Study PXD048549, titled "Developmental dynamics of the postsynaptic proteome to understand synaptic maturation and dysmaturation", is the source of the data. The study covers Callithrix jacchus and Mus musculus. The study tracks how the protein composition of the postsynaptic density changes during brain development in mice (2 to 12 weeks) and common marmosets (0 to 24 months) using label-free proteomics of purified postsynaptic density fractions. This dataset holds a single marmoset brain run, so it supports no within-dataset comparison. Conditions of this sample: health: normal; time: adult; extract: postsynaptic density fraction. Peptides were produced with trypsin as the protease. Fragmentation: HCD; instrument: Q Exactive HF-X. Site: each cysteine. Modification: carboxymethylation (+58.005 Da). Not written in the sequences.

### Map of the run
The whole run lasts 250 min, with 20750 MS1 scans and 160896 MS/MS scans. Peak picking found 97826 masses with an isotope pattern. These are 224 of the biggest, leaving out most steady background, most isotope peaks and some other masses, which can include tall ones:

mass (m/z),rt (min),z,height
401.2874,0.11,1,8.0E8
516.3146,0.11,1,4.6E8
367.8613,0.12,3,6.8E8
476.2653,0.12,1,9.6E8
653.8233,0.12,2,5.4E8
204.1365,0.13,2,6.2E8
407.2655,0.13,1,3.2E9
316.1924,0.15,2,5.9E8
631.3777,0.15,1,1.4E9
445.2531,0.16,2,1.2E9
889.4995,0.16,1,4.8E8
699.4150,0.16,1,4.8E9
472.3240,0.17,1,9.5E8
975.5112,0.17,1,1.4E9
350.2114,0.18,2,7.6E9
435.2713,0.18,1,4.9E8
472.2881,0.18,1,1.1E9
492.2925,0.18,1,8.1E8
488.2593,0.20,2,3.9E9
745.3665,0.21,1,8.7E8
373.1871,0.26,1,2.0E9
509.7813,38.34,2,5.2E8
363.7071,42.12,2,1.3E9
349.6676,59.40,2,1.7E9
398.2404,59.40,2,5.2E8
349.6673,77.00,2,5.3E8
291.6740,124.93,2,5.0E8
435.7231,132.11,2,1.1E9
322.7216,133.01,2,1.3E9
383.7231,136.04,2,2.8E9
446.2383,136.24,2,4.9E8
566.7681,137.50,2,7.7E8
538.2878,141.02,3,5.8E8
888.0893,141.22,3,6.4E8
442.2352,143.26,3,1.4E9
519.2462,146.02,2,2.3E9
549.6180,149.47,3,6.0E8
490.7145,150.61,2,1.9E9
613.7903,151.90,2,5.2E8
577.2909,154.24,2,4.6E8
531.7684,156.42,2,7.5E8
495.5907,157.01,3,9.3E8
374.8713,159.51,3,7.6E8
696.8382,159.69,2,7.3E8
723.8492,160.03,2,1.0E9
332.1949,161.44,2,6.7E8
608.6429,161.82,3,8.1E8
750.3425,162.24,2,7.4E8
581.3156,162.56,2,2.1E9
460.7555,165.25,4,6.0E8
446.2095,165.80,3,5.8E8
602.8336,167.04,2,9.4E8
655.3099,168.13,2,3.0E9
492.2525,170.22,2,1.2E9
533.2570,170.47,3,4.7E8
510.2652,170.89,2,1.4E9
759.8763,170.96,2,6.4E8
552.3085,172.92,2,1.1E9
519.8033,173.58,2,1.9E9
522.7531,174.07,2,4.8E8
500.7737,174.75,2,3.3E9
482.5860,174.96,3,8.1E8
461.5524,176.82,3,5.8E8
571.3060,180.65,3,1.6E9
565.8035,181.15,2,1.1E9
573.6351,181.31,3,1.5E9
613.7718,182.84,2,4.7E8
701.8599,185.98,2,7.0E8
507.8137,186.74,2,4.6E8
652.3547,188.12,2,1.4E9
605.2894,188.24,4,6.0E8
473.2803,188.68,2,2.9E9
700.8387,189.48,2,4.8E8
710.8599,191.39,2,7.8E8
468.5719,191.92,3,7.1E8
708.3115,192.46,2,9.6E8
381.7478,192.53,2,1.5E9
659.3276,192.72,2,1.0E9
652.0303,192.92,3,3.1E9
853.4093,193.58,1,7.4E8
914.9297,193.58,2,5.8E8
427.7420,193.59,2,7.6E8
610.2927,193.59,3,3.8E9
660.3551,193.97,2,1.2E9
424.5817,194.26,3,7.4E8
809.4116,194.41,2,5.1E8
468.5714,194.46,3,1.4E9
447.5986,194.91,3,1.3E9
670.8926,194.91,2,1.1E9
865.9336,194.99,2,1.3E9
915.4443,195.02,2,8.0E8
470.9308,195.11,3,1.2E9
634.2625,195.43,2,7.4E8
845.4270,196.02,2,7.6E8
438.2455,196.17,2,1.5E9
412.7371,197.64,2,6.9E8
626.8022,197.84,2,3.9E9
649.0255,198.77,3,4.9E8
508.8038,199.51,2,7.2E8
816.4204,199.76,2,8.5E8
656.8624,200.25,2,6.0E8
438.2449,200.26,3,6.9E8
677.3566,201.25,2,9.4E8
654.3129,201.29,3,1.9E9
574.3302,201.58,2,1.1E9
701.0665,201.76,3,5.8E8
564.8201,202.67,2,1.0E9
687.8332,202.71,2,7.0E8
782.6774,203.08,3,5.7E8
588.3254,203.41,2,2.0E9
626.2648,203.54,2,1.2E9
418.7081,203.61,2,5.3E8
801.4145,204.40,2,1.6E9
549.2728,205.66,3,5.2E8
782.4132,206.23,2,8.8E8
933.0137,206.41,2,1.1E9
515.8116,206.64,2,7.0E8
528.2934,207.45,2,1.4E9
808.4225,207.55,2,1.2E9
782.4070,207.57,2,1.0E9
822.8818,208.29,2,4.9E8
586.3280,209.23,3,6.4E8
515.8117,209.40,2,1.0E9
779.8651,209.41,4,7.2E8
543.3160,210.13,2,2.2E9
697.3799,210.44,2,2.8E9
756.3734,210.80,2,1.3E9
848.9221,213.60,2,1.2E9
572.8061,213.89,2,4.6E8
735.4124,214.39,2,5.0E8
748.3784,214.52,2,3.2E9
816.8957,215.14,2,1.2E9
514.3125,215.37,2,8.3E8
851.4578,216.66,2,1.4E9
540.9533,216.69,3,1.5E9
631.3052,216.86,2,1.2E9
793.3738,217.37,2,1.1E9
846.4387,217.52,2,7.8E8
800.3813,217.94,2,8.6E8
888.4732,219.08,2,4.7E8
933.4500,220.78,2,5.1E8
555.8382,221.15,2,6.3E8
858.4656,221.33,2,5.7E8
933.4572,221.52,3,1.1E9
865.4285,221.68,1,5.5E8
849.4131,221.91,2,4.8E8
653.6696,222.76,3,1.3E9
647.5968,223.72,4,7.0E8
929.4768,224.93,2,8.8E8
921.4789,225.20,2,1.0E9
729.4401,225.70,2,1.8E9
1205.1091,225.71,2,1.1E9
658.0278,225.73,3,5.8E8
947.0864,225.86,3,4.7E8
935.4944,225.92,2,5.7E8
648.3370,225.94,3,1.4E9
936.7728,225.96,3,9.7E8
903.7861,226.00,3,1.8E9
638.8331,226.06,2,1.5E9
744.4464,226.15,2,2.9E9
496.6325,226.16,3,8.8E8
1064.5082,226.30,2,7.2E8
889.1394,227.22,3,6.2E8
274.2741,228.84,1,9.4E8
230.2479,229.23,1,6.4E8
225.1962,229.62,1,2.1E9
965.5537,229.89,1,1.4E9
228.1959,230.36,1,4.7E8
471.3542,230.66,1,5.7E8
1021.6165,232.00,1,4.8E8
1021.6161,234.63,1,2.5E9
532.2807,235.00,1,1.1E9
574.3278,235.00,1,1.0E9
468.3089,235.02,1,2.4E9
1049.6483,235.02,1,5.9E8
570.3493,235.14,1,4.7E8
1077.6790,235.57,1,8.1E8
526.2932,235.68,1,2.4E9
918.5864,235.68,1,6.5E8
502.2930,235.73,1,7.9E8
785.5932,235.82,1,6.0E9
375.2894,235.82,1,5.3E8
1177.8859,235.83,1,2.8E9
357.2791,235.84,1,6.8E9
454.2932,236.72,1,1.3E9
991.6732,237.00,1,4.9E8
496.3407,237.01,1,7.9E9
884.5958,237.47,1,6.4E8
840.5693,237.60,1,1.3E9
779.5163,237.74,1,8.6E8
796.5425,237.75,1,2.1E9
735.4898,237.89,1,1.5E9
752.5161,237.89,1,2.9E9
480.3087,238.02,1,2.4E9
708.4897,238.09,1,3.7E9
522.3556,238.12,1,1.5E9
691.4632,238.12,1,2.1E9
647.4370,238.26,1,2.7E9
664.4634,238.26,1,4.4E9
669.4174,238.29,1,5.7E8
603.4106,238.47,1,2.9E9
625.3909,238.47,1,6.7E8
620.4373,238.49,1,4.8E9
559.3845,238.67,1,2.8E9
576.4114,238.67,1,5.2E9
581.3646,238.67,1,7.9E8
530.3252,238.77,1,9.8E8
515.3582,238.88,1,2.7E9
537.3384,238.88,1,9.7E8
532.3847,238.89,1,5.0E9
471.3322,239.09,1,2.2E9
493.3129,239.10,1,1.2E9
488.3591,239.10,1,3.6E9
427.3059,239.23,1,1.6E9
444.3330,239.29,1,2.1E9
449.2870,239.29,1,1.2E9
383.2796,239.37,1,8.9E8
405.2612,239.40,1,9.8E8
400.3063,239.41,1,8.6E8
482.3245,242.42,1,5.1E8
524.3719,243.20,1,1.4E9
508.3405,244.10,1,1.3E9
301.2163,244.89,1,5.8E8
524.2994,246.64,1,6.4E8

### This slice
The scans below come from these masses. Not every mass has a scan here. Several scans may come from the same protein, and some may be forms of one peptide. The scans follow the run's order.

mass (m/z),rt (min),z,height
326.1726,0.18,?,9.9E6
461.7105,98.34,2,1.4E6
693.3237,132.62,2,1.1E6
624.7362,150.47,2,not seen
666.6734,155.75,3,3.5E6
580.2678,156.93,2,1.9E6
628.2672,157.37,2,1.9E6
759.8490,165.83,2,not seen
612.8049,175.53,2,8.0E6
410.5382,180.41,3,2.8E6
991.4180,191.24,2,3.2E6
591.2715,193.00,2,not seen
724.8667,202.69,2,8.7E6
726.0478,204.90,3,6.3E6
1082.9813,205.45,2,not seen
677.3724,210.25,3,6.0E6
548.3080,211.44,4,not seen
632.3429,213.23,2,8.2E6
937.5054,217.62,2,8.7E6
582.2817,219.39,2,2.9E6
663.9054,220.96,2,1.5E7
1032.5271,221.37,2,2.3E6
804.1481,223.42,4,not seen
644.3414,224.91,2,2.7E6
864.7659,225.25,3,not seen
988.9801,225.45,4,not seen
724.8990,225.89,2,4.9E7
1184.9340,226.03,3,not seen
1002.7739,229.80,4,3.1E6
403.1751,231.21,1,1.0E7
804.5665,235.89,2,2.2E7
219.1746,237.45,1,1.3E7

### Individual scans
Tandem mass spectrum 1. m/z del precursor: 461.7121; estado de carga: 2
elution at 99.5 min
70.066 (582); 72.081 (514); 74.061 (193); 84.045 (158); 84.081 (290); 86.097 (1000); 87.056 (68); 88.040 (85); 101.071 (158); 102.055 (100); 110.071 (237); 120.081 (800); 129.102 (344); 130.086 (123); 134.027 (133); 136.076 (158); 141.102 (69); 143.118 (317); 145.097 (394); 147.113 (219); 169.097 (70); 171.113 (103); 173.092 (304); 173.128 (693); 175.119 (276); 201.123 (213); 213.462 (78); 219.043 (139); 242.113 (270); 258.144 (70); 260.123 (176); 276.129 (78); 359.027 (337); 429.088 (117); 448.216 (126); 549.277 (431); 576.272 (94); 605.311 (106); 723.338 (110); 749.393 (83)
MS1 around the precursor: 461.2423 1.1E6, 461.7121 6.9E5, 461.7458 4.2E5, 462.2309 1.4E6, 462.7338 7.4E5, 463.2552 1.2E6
Explained peaks: imm. L/I 86.10 | imm. V 72.08 | y1-H2O 129.10 | imm. K-NH3 84.08 | y1 147.11 | imm. E-H2O 84.05 | b2 219.04 | a1 134.03 | y1-NH3 130.09 | y5 605.31 | imm. E 102.06 | y2-H2O 258.14
Matches:
* CGVSELEK: 0.90

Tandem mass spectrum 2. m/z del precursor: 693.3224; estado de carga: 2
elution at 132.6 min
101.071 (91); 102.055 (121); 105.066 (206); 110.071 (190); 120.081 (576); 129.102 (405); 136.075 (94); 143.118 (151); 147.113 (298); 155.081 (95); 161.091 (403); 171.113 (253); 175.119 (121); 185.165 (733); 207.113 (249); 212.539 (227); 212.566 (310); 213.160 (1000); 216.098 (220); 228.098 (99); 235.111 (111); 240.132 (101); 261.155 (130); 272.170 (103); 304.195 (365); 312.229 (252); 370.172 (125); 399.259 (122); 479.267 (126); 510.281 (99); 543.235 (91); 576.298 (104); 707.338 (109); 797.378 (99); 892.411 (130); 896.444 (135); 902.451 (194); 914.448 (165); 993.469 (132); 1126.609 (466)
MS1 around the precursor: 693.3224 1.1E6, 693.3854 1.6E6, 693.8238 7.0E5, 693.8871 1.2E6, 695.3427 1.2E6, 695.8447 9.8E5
Explained peaks: imm. F 120.08 | y1-H2O 129.10 | y1 147.11 | a2 207.11 | y9 993.47 | y8 892.41 | y2 261.16 | b2 235.11 | y6 707.34 | y5 576.30 | imm. Q 101.07
Matches:
* FSGTTGQMSDLNK: 0.99

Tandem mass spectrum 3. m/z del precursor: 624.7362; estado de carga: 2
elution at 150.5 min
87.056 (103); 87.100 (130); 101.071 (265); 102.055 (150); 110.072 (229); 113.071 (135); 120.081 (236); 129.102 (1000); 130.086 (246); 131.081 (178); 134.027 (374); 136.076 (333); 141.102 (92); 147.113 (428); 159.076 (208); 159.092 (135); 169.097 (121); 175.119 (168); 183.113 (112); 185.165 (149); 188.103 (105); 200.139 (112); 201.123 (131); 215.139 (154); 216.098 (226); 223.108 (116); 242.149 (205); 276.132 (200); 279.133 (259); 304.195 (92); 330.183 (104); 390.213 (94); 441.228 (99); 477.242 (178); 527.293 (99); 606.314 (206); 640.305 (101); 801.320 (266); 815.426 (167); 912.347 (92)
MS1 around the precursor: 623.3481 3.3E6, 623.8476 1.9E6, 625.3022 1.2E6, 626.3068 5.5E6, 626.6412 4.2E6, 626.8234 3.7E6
Explained peaks: y1-H2O 129.10 | y1 147.11 | imm. Y 136.08 | y6 801.32 | imm. Q 101.07 | y1-NH3 130.09 | b2 159.08 | a2 131.08 | y4 477.24 | imm. W 159.09 | y5 640.31 | y3 390.21 | y7-NH3 912.35
Matches:
* GTCQCYSGWK: 0.99

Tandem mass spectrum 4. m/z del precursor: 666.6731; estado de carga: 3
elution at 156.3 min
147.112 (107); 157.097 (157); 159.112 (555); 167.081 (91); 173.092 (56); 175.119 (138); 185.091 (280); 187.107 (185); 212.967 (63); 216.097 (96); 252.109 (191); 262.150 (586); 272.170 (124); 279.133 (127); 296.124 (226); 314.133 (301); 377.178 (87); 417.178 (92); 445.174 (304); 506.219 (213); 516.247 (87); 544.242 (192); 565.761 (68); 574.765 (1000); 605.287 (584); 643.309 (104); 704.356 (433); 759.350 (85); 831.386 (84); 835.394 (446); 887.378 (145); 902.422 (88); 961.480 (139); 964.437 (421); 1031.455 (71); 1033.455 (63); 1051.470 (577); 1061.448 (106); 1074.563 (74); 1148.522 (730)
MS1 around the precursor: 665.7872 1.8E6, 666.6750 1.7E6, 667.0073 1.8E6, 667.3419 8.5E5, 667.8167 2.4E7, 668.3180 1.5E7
Explained peaks: b2 252.11 | y8 961.48 | y1 147.11 | y9 1074.56
Matches:
* HNTTLGATQLTERPACVK: 0.60
* something unlisted: 0.40

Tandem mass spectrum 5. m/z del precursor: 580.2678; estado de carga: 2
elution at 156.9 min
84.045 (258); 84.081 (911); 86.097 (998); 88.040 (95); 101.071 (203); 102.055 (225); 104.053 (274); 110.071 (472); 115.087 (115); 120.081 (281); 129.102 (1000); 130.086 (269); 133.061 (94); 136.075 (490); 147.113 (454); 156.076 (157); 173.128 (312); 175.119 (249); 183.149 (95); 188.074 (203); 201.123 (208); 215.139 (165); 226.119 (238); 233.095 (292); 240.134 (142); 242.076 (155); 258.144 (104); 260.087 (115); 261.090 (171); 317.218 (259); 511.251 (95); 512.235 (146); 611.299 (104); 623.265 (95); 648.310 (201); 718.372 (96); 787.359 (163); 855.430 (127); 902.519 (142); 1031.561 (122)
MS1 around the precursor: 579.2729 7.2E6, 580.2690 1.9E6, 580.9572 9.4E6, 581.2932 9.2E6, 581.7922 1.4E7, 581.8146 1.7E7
Explained peaks: y1-H2O 129.10 | imm. L/I 86.10 | imm. K-NH3 84.08 | imm. Y 136.08 | y1 147.11 | imm. F 120.08 | y1-NH3 130.09 | imm. E-H2O 84.05 | imm. E 102.06 | y6 787.36 | b3-H2O 242.08 | b3 260.09 | imm. D 88.04 | y4 511.25 | y5-NH3 623.27
Matches:
* GSDIFEYNSK: 0.90

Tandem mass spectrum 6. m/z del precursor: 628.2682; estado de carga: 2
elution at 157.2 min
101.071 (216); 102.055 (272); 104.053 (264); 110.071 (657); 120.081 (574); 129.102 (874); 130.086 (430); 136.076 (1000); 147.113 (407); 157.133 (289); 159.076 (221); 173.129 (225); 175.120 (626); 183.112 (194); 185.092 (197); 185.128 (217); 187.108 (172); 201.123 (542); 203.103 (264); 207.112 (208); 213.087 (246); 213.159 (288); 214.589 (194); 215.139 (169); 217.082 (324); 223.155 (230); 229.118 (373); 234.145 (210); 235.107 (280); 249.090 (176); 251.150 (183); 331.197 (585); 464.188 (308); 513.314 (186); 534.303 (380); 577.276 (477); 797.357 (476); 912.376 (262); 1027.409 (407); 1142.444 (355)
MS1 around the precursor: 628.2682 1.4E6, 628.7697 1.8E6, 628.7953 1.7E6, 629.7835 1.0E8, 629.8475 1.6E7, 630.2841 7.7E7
Explained peaks: imm. Y 136.08 | y1 175.12 | a2 201.12 | y4 577.28 | y6 797.36 | y8 1027.41 | b2 229.12 | y9 1142.44 | y3 464.19 | y7 912.38 | imm. Q 101.07
Matches:
* IDDDGYLCQR: 0.99

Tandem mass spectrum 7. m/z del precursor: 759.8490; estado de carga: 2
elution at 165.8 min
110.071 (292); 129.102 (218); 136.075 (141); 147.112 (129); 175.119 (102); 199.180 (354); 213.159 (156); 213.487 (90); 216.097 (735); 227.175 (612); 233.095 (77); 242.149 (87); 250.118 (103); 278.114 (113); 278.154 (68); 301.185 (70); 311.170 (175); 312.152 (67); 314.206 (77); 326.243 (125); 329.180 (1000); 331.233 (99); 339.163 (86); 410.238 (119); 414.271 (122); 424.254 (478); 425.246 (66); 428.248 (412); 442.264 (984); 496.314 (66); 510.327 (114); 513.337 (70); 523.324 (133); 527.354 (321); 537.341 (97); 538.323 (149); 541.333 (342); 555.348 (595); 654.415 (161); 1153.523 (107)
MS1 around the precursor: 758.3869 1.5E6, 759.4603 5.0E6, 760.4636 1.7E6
Explained peaks: imm. H 110.07 | y1-H2O 129.10 | y1 147.11 | a2 233.10
Matches:
* EMAGAWHMTVEQK at M+1: 0.30
* something unlisted: 0.70

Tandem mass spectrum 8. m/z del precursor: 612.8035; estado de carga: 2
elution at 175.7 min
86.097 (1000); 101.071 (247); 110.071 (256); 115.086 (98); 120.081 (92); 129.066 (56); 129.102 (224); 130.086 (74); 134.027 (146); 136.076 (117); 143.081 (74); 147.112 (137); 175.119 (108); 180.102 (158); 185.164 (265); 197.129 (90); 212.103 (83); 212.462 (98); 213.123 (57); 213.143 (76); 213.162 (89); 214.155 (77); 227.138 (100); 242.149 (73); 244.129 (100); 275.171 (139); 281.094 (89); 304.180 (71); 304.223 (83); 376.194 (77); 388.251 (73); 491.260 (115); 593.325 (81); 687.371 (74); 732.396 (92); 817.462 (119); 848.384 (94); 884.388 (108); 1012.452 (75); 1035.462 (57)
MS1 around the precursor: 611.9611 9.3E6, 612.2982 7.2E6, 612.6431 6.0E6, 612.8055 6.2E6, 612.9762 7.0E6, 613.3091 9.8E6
Explained peaks: imm. L/I 86.10 | a2 185.16 | imm. Q 101.07 | y1 175.12 | y7 884.39 | imm. F 120.08 | b2 213.16 | y3 376.19 | y8 1012.45
Matches:
* VIQSCFLSNR: 0.90

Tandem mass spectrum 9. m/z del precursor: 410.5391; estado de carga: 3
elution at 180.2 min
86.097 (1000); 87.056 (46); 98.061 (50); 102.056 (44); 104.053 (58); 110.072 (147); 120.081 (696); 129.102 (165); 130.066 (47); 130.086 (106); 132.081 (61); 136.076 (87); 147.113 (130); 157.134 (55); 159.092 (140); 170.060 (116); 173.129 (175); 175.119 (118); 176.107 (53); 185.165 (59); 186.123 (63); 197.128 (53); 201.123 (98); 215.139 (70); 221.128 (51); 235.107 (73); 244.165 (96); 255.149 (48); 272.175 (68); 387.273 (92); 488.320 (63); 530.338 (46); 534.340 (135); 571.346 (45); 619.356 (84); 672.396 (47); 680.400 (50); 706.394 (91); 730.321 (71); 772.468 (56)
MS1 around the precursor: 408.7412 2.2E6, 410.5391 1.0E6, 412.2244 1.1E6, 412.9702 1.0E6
Explained peaks: none made
Matches: unassigned

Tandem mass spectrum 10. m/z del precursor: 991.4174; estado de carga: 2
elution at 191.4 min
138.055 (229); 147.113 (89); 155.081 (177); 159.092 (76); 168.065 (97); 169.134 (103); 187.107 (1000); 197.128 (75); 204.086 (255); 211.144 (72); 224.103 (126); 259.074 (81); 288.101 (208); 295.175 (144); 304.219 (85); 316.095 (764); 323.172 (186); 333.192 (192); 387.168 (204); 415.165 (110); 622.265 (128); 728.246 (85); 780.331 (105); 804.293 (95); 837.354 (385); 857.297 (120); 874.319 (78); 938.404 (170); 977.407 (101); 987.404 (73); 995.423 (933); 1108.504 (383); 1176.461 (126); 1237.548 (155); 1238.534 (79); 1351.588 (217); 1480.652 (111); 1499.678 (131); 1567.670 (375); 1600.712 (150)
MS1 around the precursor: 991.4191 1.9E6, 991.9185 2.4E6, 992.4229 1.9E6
Explained peaks: internal-VS 187.11 | y9 995.42 | b3 316.10 | y7 837.35 | y10 1108.50 | y14 1567.67 | y12 1351.59 | a3 288.10 | a4 387.17 | y2 333.19 | b2 155.08 | y8 938.40 | y11 1237.55 | y4 622.27 | b8-NH3 857.30 | y13 1480.65 | b4 415.17 | y6 780.33 | y9-H2O 977.41 | y1 147.11 | b7-NH3 728.25 | internal-PC 259.07 | b8 874.32 | imm. W 159.09 | b9 987.40
Matches:
* GPCVSENEIGTGGTCQWK: 0.99

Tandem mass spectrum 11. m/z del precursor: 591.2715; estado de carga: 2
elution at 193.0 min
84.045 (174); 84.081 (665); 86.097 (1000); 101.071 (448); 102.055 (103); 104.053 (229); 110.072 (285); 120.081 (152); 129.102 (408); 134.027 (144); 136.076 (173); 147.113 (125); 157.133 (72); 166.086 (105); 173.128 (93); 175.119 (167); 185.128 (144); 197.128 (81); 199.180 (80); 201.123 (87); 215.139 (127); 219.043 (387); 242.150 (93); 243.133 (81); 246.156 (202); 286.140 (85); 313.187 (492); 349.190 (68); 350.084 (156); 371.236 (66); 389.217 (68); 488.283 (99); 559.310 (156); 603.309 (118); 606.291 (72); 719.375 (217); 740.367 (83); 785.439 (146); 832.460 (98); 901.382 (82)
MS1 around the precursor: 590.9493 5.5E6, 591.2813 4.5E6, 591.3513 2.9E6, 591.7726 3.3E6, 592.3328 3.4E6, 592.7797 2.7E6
Explained peaks: imm. L/I 86.10 | imm. K-NH3 84.08 | imm. Q 101.07 | y1-H2O 129.10 | b2 219.04 | imm. M 104.05 | y6 719.38 | imm. E-H2O 84.05 | b3 350.08 | a1 134.03 | y1 147.11 | imm. E 102.06 | y7 832.46 | y5 606.29 | y3 349.19
Matches:
* CGMILQEAMK: 0.99
Apparently also in the isolation window: KQELEEICHDLEAR [z=3] - y1 175.12 | y2 246.16 | y4 488.28 | y5 603.31 | y6 740.37 | y7 901.38

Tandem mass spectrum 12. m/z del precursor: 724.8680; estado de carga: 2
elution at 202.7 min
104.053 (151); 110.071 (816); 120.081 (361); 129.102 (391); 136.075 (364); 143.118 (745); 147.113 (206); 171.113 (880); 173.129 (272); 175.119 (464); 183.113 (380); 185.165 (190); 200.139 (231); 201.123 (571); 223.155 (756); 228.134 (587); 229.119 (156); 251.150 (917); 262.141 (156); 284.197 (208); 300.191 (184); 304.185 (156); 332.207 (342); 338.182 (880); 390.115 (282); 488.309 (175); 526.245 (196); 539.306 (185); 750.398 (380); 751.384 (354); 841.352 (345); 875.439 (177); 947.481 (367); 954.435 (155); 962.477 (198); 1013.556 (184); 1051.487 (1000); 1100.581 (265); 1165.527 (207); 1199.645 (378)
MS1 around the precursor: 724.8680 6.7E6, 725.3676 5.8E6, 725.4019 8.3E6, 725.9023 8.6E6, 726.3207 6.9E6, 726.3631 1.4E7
Explained peaks: y8 1051.49 | y2 338.18 | b2 171.11 | a2 143.12 | y1 175.12 | imm. Y 136.08 | b7-H2O 751.38 | y6 841.35 | b3 284.20 | y9 1165.53 | y8(2+) 526.25 | y7 954.44
Matches:
* AVLNPLCQVDYR: 0.90
Apparently also in the isolation window: HLVSPEALDLLDK [z=2] - y1 147.11 | b2 251.15 | y2 262.14 | y4 488.31 | y9 1013.56 | y10 1100.58 | y11 1199.65

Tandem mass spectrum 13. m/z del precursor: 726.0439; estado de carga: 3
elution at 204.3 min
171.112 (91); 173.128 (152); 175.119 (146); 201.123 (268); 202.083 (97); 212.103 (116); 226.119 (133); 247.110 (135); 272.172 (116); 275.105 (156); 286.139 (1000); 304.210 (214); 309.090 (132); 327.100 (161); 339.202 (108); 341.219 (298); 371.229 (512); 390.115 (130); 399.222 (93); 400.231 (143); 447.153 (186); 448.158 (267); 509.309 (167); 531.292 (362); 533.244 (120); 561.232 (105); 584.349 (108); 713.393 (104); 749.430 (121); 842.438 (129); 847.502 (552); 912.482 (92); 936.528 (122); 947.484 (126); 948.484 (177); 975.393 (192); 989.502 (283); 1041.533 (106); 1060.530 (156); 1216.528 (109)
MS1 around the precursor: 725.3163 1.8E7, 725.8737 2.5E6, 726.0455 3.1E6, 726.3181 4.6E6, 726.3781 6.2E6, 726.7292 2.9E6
Explained peaks: y8 847.50 | y3 341.22 | b8 975.39 | y5 509.31 | b10 1216.53 | y3(2+) 171.11
Matches:
* HYVCQQTGLQIPQLPAPPK: 0.55
* something unlisted: 0.45

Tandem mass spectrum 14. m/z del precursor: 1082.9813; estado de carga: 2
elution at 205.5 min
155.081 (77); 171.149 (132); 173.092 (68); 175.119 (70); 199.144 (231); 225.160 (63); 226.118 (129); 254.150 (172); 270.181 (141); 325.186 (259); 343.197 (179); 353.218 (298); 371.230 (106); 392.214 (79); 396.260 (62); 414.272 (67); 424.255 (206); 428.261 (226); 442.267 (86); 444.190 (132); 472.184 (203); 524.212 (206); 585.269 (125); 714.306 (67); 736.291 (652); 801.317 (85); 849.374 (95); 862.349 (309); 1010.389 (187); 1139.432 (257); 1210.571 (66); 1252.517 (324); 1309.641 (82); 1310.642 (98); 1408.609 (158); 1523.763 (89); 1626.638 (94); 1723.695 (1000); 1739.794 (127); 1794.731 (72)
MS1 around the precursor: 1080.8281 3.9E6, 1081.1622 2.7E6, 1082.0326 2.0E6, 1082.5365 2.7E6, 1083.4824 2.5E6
Explained peaks: y15 1723.70 | y6 736.29 | y10 1252.52 | y15(2+) 862.35 | b4-H2O 353.22 | y9 1139.43 | b2 199.14 | y4 524.21 | b5-H2O 424.26 | internal-PGCGV 472.18 | y8 1010.39 | internal-VATA 343.20 | y12 1408.61 | b3 270.18 | a2 171.15 | internal-APG 226.12 | internal-PGCGVI 585.27 | b4 371.23 | y7 849.37 | y14 1626.64 | b5 442.27 | internal-PG 155.08 | y16 1794.73 | y1 175.12 | internal-AT 173.09 | a5 414.27
Matches:
* VVATAPGCGVIECIPDCTSR: 0.99

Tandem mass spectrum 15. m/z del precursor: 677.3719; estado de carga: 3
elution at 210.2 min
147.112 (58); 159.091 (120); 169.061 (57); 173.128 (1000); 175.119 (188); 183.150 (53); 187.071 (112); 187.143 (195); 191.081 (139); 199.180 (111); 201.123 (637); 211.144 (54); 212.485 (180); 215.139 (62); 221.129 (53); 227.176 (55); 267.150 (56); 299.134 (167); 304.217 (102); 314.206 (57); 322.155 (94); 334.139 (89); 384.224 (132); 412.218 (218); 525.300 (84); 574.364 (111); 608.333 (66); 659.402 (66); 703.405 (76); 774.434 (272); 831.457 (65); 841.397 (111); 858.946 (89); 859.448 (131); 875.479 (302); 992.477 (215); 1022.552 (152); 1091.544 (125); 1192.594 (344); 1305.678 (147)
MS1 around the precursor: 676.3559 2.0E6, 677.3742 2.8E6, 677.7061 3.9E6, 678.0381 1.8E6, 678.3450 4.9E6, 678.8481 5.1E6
Explained peaks: a2 173.13 | b2 201.12 | y10 1192.59 | internal-LPSN 412.22 | y8 992.48 | internal-LT-CO 187.14 | y1 175.12 | internal-PSN 299.13 | y11 1305.68 | y15(2+)+i 859.45 | y9 1091.54 | internal-EG 187.07 | internal-IL-CO 199.18 | y5 574.36 | y15(2+) 858.95 | internal-PSNLL 525.30 | y6 703.41 | y7 831.46 | internal-LT 215.14 | internal-EG-H2O 169.06 | b3 314.21 | internal-IL 227.18 | internal-LP 211.14 | internal-LP-CO 183.15
Matches:
* SILPSNLLTVCQEGTLKR: 0.99

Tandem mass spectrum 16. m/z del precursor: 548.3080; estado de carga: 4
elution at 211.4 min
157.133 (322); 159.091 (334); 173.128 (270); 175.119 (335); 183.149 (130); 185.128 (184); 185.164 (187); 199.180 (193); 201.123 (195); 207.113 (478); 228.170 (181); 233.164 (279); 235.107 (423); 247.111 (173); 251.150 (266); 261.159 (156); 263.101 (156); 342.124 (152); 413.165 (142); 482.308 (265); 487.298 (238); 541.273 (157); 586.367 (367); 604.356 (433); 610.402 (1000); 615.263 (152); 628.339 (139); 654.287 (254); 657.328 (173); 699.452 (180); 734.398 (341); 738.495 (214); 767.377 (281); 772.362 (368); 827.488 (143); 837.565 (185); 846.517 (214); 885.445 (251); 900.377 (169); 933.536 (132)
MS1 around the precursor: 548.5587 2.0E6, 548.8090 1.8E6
Explained peaks: a2 207.11 | b2 235.11 | y5 586.37 | y1 175.12 | y4 487.30 | y6 699.45
Matches:
* SFPPDAILFYIPQIVQALR at M+2: 0.50
* SFPPDAILFYIPQ[Deamidated]IVQALR at M+1: 0.25
* something unlisted: 0.25

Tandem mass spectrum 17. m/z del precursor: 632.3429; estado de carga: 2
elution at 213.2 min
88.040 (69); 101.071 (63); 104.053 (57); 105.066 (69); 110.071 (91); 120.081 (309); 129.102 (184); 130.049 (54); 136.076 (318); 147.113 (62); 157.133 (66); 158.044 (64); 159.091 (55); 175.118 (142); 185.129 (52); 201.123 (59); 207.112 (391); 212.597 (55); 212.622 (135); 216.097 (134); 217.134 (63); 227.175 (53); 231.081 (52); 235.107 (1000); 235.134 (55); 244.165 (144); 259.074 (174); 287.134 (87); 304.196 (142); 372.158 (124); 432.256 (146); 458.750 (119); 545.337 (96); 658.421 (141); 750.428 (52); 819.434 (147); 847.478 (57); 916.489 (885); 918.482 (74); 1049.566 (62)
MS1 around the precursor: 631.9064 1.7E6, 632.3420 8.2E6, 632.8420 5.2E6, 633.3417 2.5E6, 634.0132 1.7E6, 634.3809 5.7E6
Explained peaks: b2 235.11 | y8 916.49 | a2 207.11 | imm. Y 136.08 | internal-PC 259.07 | y7 819.43 | y4 432.26 | y1 175.12 | y6 658.42 | internal-IPC 372.16 | y8(2+) 458.75 | y5 545.34 | internal-AI-CO 157.13 | internal-IS 201.12 | internal-LI 227.18 | internal-AI 185.13
Matches:
* YAIPCLIGISR: 0.99

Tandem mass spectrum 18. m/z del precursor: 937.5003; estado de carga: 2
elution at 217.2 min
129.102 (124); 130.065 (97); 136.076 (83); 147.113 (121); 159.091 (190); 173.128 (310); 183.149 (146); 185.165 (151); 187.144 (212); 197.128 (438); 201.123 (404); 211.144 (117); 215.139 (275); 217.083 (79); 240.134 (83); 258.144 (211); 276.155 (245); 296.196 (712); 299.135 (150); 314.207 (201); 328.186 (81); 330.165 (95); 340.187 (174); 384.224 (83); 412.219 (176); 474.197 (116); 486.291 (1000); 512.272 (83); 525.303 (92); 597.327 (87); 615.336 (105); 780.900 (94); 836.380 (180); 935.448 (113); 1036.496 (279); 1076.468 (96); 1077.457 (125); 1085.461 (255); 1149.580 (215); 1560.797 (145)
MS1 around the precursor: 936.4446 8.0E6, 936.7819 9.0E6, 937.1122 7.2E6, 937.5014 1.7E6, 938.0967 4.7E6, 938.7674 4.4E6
Relative to scan 15, the neutral mass is about 156.11 Da lighter. Shared peaks include that scan's b2 and b3. Shifted by that mass, divided by the ion's charge: scan 15's y8 to 836.38 (y7 here), y9 to 935.45 (y8 here), y10 to 1036.50 (y9 here), y11 to 1149.58 (y10 here), y15(2+) to 780.90 (y14(2+) here).
Explained peaks: b3-H2O 296.20 | b2 201.12 | a2 173.13 | y9 1036.50 | y10 1149.58 | b3 314.21 | y7 836.38 | internal-LPSN 412.22 | internal-PSN 299.14 | y14 1560.80 | y1-H2O 129.10 | y1 147.11 | y8 935.45 | y14(2+) 780.90 | internal-PSNLL 525.30
Matches:
* SILPSNLLTVCQEGTLK: 0.90

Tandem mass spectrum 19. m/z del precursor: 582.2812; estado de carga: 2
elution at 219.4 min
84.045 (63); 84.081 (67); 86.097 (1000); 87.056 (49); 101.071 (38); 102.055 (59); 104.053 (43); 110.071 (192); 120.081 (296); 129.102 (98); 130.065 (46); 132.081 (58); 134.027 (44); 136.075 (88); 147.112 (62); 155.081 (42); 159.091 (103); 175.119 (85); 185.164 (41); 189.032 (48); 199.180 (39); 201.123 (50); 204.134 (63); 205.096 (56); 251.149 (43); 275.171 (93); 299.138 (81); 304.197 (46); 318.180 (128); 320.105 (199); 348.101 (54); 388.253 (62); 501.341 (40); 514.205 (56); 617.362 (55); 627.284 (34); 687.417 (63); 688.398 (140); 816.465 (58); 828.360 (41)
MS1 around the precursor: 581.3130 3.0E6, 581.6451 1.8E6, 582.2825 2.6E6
Explained peaks: imm. L/I 86.10 | a2 320.11 | imm. W 159.09 | y1-H2O 129.10 | y3 275.17 | imm. K-NH3 84.08 | y2 204.13 | imm. E-H2O 84.05 | y6 687.42 | y4 388.25 | y1 147.11 | imm. E 102.06 | y7 816.47 | b2 348.10 | a1 134.03 | y5 501.34
Matches:
* CWEWLLAGK: 0.99

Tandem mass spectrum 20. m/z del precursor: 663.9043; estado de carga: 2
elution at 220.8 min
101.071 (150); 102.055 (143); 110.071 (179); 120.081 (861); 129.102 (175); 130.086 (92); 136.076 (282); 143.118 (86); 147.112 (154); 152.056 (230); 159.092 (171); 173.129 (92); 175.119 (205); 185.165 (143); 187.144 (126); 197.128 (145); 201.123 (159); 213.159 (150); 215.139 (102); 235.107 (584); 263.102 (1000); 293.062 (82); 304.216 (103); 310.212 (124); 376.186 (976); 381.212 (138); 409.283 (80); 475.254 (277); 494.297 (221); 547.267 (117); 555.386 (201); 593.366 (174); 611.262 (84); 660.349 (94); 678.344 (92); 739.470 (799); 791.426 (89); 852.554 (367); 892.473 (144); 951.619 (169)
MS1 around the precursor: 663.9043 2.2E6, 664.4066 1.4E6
Explained peaks: b2 263.10 | b3 376.19 | imm. F 120.08 | y7 739.47 | a2 235.11 | y8 852.55 | b4 475.25 | internal-PSPVL 494.30 | y5 555.39 | y1-H2O 129.10 | internal-PSPVLV 593.37 | y9 951.62 | y1 147.11 | internal-LV 213.16 | internal-PV 197.13 | internal-LV-CO 185.17 | internal-PSPV 381.21 | internal-VIP 310.21 | y1-NH3 130.09
Matches:
* DFLVIPSPVLVK: 0.99

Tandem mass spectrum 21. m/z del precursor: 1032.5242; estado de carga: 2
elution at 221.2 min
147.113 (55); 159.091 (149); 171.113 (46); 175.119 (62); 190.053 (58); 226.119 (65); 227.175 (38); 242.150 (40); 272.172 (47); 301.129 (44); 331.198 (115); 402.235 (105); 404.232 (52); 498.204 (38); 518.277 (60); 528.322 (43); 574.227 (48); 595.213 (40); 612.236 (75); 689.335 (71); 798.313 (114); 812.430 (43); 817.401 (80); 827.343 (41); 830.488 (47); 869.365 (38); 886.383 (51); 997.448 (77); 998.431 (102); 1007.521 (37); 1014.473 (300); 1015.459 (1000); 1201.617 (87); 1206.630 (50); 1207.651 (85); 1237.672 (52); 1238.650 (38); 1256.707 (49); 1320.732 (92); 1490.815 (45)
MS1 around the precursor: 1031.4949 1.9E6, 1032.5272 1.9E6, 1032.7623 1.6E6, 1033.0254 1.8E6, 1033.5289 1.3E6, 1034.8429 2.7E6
Explained peaks: imm. W 159.09 | y3 331.20 | y4 402.24 | y1 147.11 | y12 1206.63 | b5 574.23
Matches:
* DSWNAGIITVM[Oxidation]SALSVAPSK at M+1: 0.60
* something unlisted: 0.40

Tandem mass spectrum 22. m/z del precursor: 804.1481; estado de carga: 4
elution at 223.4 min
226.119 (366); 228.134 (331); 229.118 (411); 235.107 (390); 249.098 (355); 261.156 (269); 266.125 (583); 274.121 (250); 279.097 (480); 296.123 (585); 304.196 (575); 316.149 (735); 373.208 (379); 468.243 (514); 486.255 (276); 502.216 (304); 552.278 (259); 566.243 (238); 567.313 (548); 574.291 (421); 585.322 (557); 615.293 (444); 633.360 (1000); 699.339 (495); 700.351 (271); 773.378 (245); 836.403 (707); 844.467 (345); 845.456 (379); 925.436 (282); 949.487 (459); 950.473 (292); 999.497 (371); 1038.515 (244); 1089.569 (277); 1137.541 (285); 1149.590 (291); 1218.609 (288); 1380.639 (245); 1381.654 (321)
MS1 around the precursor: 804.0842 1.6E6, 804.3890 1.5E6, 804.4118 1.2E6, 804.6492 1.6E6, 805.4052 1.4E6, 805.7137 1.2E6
Explained peaks: y7 836.40 | b2 266.13 | y6 699.34 | y8 949.49 | b2-NH3 249.10 | y10 1149.59 | b10 1137.54 | y2 261.16 | y5 552.28 | b14(2+) 773.38 | b4 566.24
Matches:
* HQNWVSGLSQHTGLAM[Oxidation]ATESILHFAGYNK: 0.90

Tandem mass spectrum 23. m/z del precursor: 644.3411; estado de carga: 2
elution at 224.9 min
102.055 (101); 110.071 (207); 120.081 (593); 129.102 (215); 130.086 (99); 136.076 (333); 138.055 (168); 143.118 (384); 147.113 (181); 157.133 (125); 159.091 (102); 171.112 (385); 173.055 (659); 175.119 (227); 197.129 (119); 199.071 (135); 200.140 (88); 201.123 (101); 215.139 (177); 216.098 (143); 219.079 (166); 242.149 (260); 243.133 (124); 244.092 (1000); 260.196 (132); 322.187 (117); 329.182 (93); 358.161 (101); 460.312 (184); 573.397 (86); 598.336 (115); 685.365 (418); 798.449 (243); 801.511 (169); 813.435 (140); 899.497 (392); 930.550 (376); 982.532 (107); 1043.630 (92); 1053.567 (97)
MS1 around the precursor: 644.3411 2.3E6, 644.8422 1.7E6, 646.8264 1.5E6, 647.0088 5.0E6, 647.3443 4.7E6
Explained peaks: imm. F 120.08 | y5 685.37 | y7 899.50 | b2 171.11 | a2 143.12 | imm. Y 136.08 | b3 242.15 | y6 798.45 | y1 175.12 | y2 322.19 | y4 598.34 | y8-CH4SO 982.53 | y9-CH4SO 1053.57
Matches:
* GLAM[Oxidation]TLSYLFR: 0.99
Apparently also in the isolation window: DGAIEDIITVIK [z=2] - y1 147.11 | b2 173.06 | b3 244.09 | y2 260.20 | y4 460.31 | y5 573.40 | y7 801.51 | y8 930.55 | y9 1043.63

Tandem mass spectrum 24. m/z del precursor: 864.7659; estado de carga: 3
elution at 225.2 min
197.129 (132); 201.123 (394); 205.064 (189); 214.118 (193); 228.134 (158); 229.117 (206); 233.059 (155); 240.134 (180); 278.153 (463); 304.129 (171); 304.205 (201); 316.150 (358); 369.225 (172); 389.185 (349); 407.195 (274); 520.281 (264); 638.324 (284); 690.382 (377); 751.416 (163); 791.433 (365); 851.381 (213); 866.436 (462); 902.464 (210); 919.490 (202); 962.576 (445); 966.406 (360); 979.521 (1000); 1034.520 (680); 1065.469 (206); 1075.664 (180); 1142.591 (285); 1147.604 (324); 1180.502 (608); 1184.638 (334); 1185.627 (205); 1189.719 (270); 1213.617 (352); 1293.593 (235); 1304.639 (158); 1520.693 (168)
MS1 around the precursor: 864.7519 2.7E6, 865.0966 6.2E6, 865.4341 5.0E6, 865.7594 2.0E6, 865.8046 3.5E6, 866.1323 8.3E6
Explained peaks: b10 979.52 | y9 1034.52 | y2 278.15 | b9 866.44 | internal-ID-CO 201.12 | y6 690.38 | y7 791.43 | b12 1213.62 | y3-H2O 389.19 | y10 1147.60 | b11 1142.59 | b7 638.32 | y3 407.20 | y4 520.28 | y8-NH3 902.46 | internal-ID 229.12 | a12 1185.63 | y8 919.49 | internal-AC-CO 205.06 | b8 751.42 | internal-AC 233.06
Matches:
* AATTGHVIDIYACALDQTGLLEMK: 0.90

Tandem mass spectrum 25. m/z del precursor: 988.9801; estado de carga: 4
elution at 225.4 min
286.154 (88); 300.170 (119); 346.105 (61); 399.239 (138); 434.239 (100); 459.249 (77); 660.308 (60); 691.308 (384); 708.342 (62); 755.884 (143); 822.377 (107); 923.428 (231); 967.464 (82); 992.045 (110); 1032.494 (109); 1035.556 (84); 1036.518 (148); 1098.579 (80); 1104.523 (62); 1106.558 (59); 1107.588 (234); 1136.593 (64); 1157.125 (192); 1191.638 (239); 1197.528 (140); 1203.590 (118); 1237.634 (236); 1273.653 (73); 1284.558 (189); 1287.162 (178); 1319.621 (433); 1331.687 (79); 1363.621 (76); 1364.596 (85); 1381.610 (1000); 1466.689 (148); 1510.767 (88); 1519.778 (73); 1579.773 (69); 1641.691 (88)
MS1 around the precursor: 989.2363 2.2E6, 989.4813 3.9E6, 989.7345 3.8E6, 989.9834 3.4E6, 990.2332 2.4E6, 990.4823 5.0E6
Explained peaks: none made
Matches: unknown

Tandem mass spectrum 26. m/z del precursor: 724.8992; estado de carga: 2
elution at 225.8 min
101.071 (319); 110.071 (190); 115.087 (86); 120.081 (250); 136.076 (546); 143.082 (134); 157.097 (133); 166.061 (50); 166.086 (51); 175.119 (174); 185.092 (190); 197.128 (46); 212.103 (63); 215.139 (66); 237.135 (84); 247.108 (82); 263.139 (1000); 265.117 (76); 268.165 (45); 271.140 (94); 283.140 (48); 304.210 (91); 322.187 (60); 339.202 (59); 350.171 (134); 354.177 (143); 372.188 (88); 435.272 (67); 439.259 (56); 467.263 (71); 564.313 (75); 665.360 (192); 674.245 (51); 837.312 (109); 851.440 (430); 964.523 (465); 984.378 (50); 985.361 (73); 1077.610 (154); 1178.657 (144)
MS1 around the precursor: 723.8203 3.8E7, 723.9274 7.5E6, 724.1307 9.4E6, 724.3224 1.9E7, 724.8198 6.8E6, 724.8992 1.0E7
Explained peaks: y7 964.52 | y6 851.44 | imm. Q 101.07 | imm. F 120.08 | y5 665.36 | y1 175.12 | y8 1077.61 | y9 1178.66 | b4-H2O 354.18 | b2 143.08 | b3 271.14 | b4 372.19 | a2 115.09 | y4 564.31 | b5-H2O 467.26 | y3 435.27 | internal-TL 215.14 | y2 322.19 | internal-TL-H2O 197.13
Matches:
* AAQTLLWTELFR: 0.99

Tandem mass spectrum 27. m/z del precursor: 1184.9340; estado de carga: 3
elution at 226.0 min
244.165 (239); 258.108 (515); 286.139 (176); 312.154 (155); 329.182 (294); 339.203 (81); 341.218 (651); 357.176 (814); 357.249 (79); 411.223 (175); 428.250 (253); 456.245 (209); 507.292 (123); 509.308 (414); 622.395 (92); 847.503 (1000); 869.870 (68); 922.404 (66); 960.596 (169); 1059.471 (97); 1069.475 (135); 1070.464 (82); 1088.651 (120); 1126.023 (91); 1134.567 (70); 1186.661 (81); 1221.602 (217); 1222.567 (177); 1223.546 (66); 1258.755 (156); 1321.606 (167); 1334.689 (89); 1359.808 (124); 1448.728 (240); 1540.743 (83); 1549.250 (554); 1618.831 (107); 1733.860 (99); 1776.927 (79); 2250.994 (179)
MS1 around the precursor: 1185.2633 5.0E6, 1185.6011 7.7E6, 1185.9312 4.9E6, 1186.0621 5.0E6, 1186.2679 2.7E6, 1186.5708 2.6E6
Explained peaks: y8 847.50 | b4 357.18 | y3 341.22 | b3 258.11 | y5 509.31 | a4 329.18 | a5 428.25 | y2 244.17 | b5 456.25 | internal-GEV 286.14 | y9 960.60 | y12 1258.76 | y13 1359.81 | internal-PQLPA 507.29 | y10 1088.65 | y6 622.40 | y27-NH3(2+) 1540.74 | internal-QIP 339.20 | y16 1776.93
Matches:
* AGEVVPPAMYQFSHYVCQQTGLQIPQLPAPPK: 0.90

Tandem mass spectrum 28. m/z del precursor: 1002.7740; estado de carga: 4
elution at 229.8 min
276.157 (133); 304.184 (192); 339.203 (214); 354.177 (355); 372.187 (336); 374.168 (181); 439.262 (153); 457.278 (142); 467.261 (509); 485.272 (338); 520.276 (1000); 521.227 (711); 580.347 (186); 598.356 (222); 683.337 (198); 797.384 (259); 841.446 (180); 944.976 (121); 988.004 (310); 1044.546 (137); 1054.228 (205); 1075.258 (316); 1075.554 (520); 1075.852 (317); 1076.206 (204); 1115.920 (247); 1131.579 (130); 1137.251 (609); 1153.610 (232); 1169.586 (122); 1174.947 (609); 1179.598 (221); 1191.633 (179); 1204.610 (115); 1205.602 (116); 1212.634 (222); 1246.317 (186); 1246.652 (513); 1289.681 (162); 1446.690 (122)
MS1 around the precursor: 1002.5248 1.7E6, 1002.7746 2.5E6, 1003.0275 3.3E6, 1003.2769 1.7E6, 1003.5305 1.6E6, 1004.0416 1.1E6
Explained peaks: y4 520.28 | y29(3+) 1174.95 | y28(3+) 1137.25 | y31(3+)+i 1246.65 | b5-H2O 467.26 | b4-H2O 354.18 | b5 485.27 | b4 372.19 | y16(2+) 988.00 | y6 797.38 | b6 598.36 | y30(3+) 1212.63 | y10 1179.60 | y5 683.34 | y31(3+) 1246.32 | b6-H2O 580.35 | internal-PFE 374.17 | a5 457.28 | y17(2+) 1044.55 | y2 276.16
Matches:
* AAQTLLWTELFRGLAM[Oxidation]TLSYLFREPATINYPFEK at M+1: 0.85
* something unlisted: 0.15

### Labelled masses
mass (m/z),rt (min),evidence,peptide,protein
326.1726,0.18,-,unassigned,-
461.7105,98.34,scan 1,CGVSELEK,PI4KA
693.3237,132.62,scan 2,FSGTTGQMSDLNK,PI4KA
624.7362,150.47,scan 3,GTCQCYSGWK,Tenm2
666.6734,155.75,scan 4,HNTTLGATQLTERPACVK (uncertain),"PI4KA, if the peptide is right"
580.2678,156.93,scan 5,GSDIFEYNSK,Tenm2
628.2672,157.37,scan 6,IDDDGYLCQR,Tenm2
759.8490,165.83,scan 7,EMAGAWHMTVEQK at M+1 (only a guess),"PI4KA, if the peptide is right"
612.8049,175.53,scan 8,VIQSCFLSNR,PI4KA
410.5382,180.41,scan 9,unassigned,-
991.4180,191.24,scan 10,GPCVSENEIGTGGTCQWK,Sec23a
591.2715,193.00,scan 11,CGMILQEAMK,PI4KA
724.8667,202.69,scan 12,AVLNPLCQVDYR,Sec23a
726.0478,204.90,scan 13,HYVCQQTGLQIPQLPAPPK (uncertain),"MICOS13, if the peptide is right"
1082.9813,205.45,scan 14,VVATAPGCGVIECIPDCTSR,PI4KA
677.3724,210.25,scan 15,SILPSNLLTVCQEGTLKR,PI4KA
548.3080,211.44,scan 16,SFPPDAILFYIPQIVQALR at M+2 (uncertain),"PI4KA, if the peptide is right"
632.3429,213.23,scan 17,YAIPCLIGISR,PI4KA
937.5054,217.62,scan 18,SILPSNLLTVCQEGTLK,PI4KA
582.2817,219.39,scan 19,CWEWLLAGK,PI4KA
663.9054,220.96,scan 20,DFLVIPSPVLVK,PI4KA
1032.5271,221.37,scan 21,DSWNAGIITVM[Oxidation]SALSVAPSK at M+1 (uncertain),"MICOS13, if the peptide is right"
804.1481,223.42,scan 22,HQNWVSGLSQHTGLAM[Oxidation]ATESILHFAGYNK,PI4KA
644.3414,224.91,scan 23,GLAM[Oxidation]TLSYLFR,NDUFS8
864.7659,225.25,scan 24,AATTGHVIDIYACALDQTGLLEMK,Sec23a
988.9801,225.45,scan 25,unassigned,-
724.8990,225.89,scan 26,AAQTLLWTELFR,NDUFS8
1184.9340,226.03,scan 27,AGEVVPPAMYQFSHYVCQQTGLQIPQLPAPPK,MICOS13
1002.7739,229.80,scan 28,AAQTLLWTELFRGLAM[Oxidation]TLSYLFREPATINYPFEK at M+1,NDUFS8
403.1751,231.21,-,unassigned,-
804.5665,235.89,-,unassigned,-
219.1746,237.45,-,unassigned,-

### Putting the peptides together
- Scans 1, 2, 8, 11, 14, 15, 17, 18, 19, 20 and 22: 11 peptides of Phosphatidylinositol 4-kinase alpha (PI4KA, F7I5H9). These scans cover residues 175-185, 229-246, 502-513, 1054-1063, 1080-1108, 1152-1164, 1226-1234, 1805-1812, 1879-1898 and 2070-2079 of its 2095 residues. Scans 4, 7 and 16 may belong here too.
- Scans 3, 5 and 6: 3 peptides of Teneurin-2 (Tenm2, Q9WTS5, Mus musculus). These scans cover residues 620-629 and 2254-2273 of its 2764 residues.
- Scans 10, 12 and 24: 3 peptides of Protein transport protein Sec23A (Sec23a, Q01405, Mus musculus). These scans cover residues 68-79, 338-361 and 430-447 of its 765 residues.
- Scans 23, 26 and 28: 3 peptides of NADH dehydrogenase [ubiquinone] iron-sulfur protein 8, mitochondrial (NDUFS8, U3D127). These scans cover residues 55-88 of its 210 residues.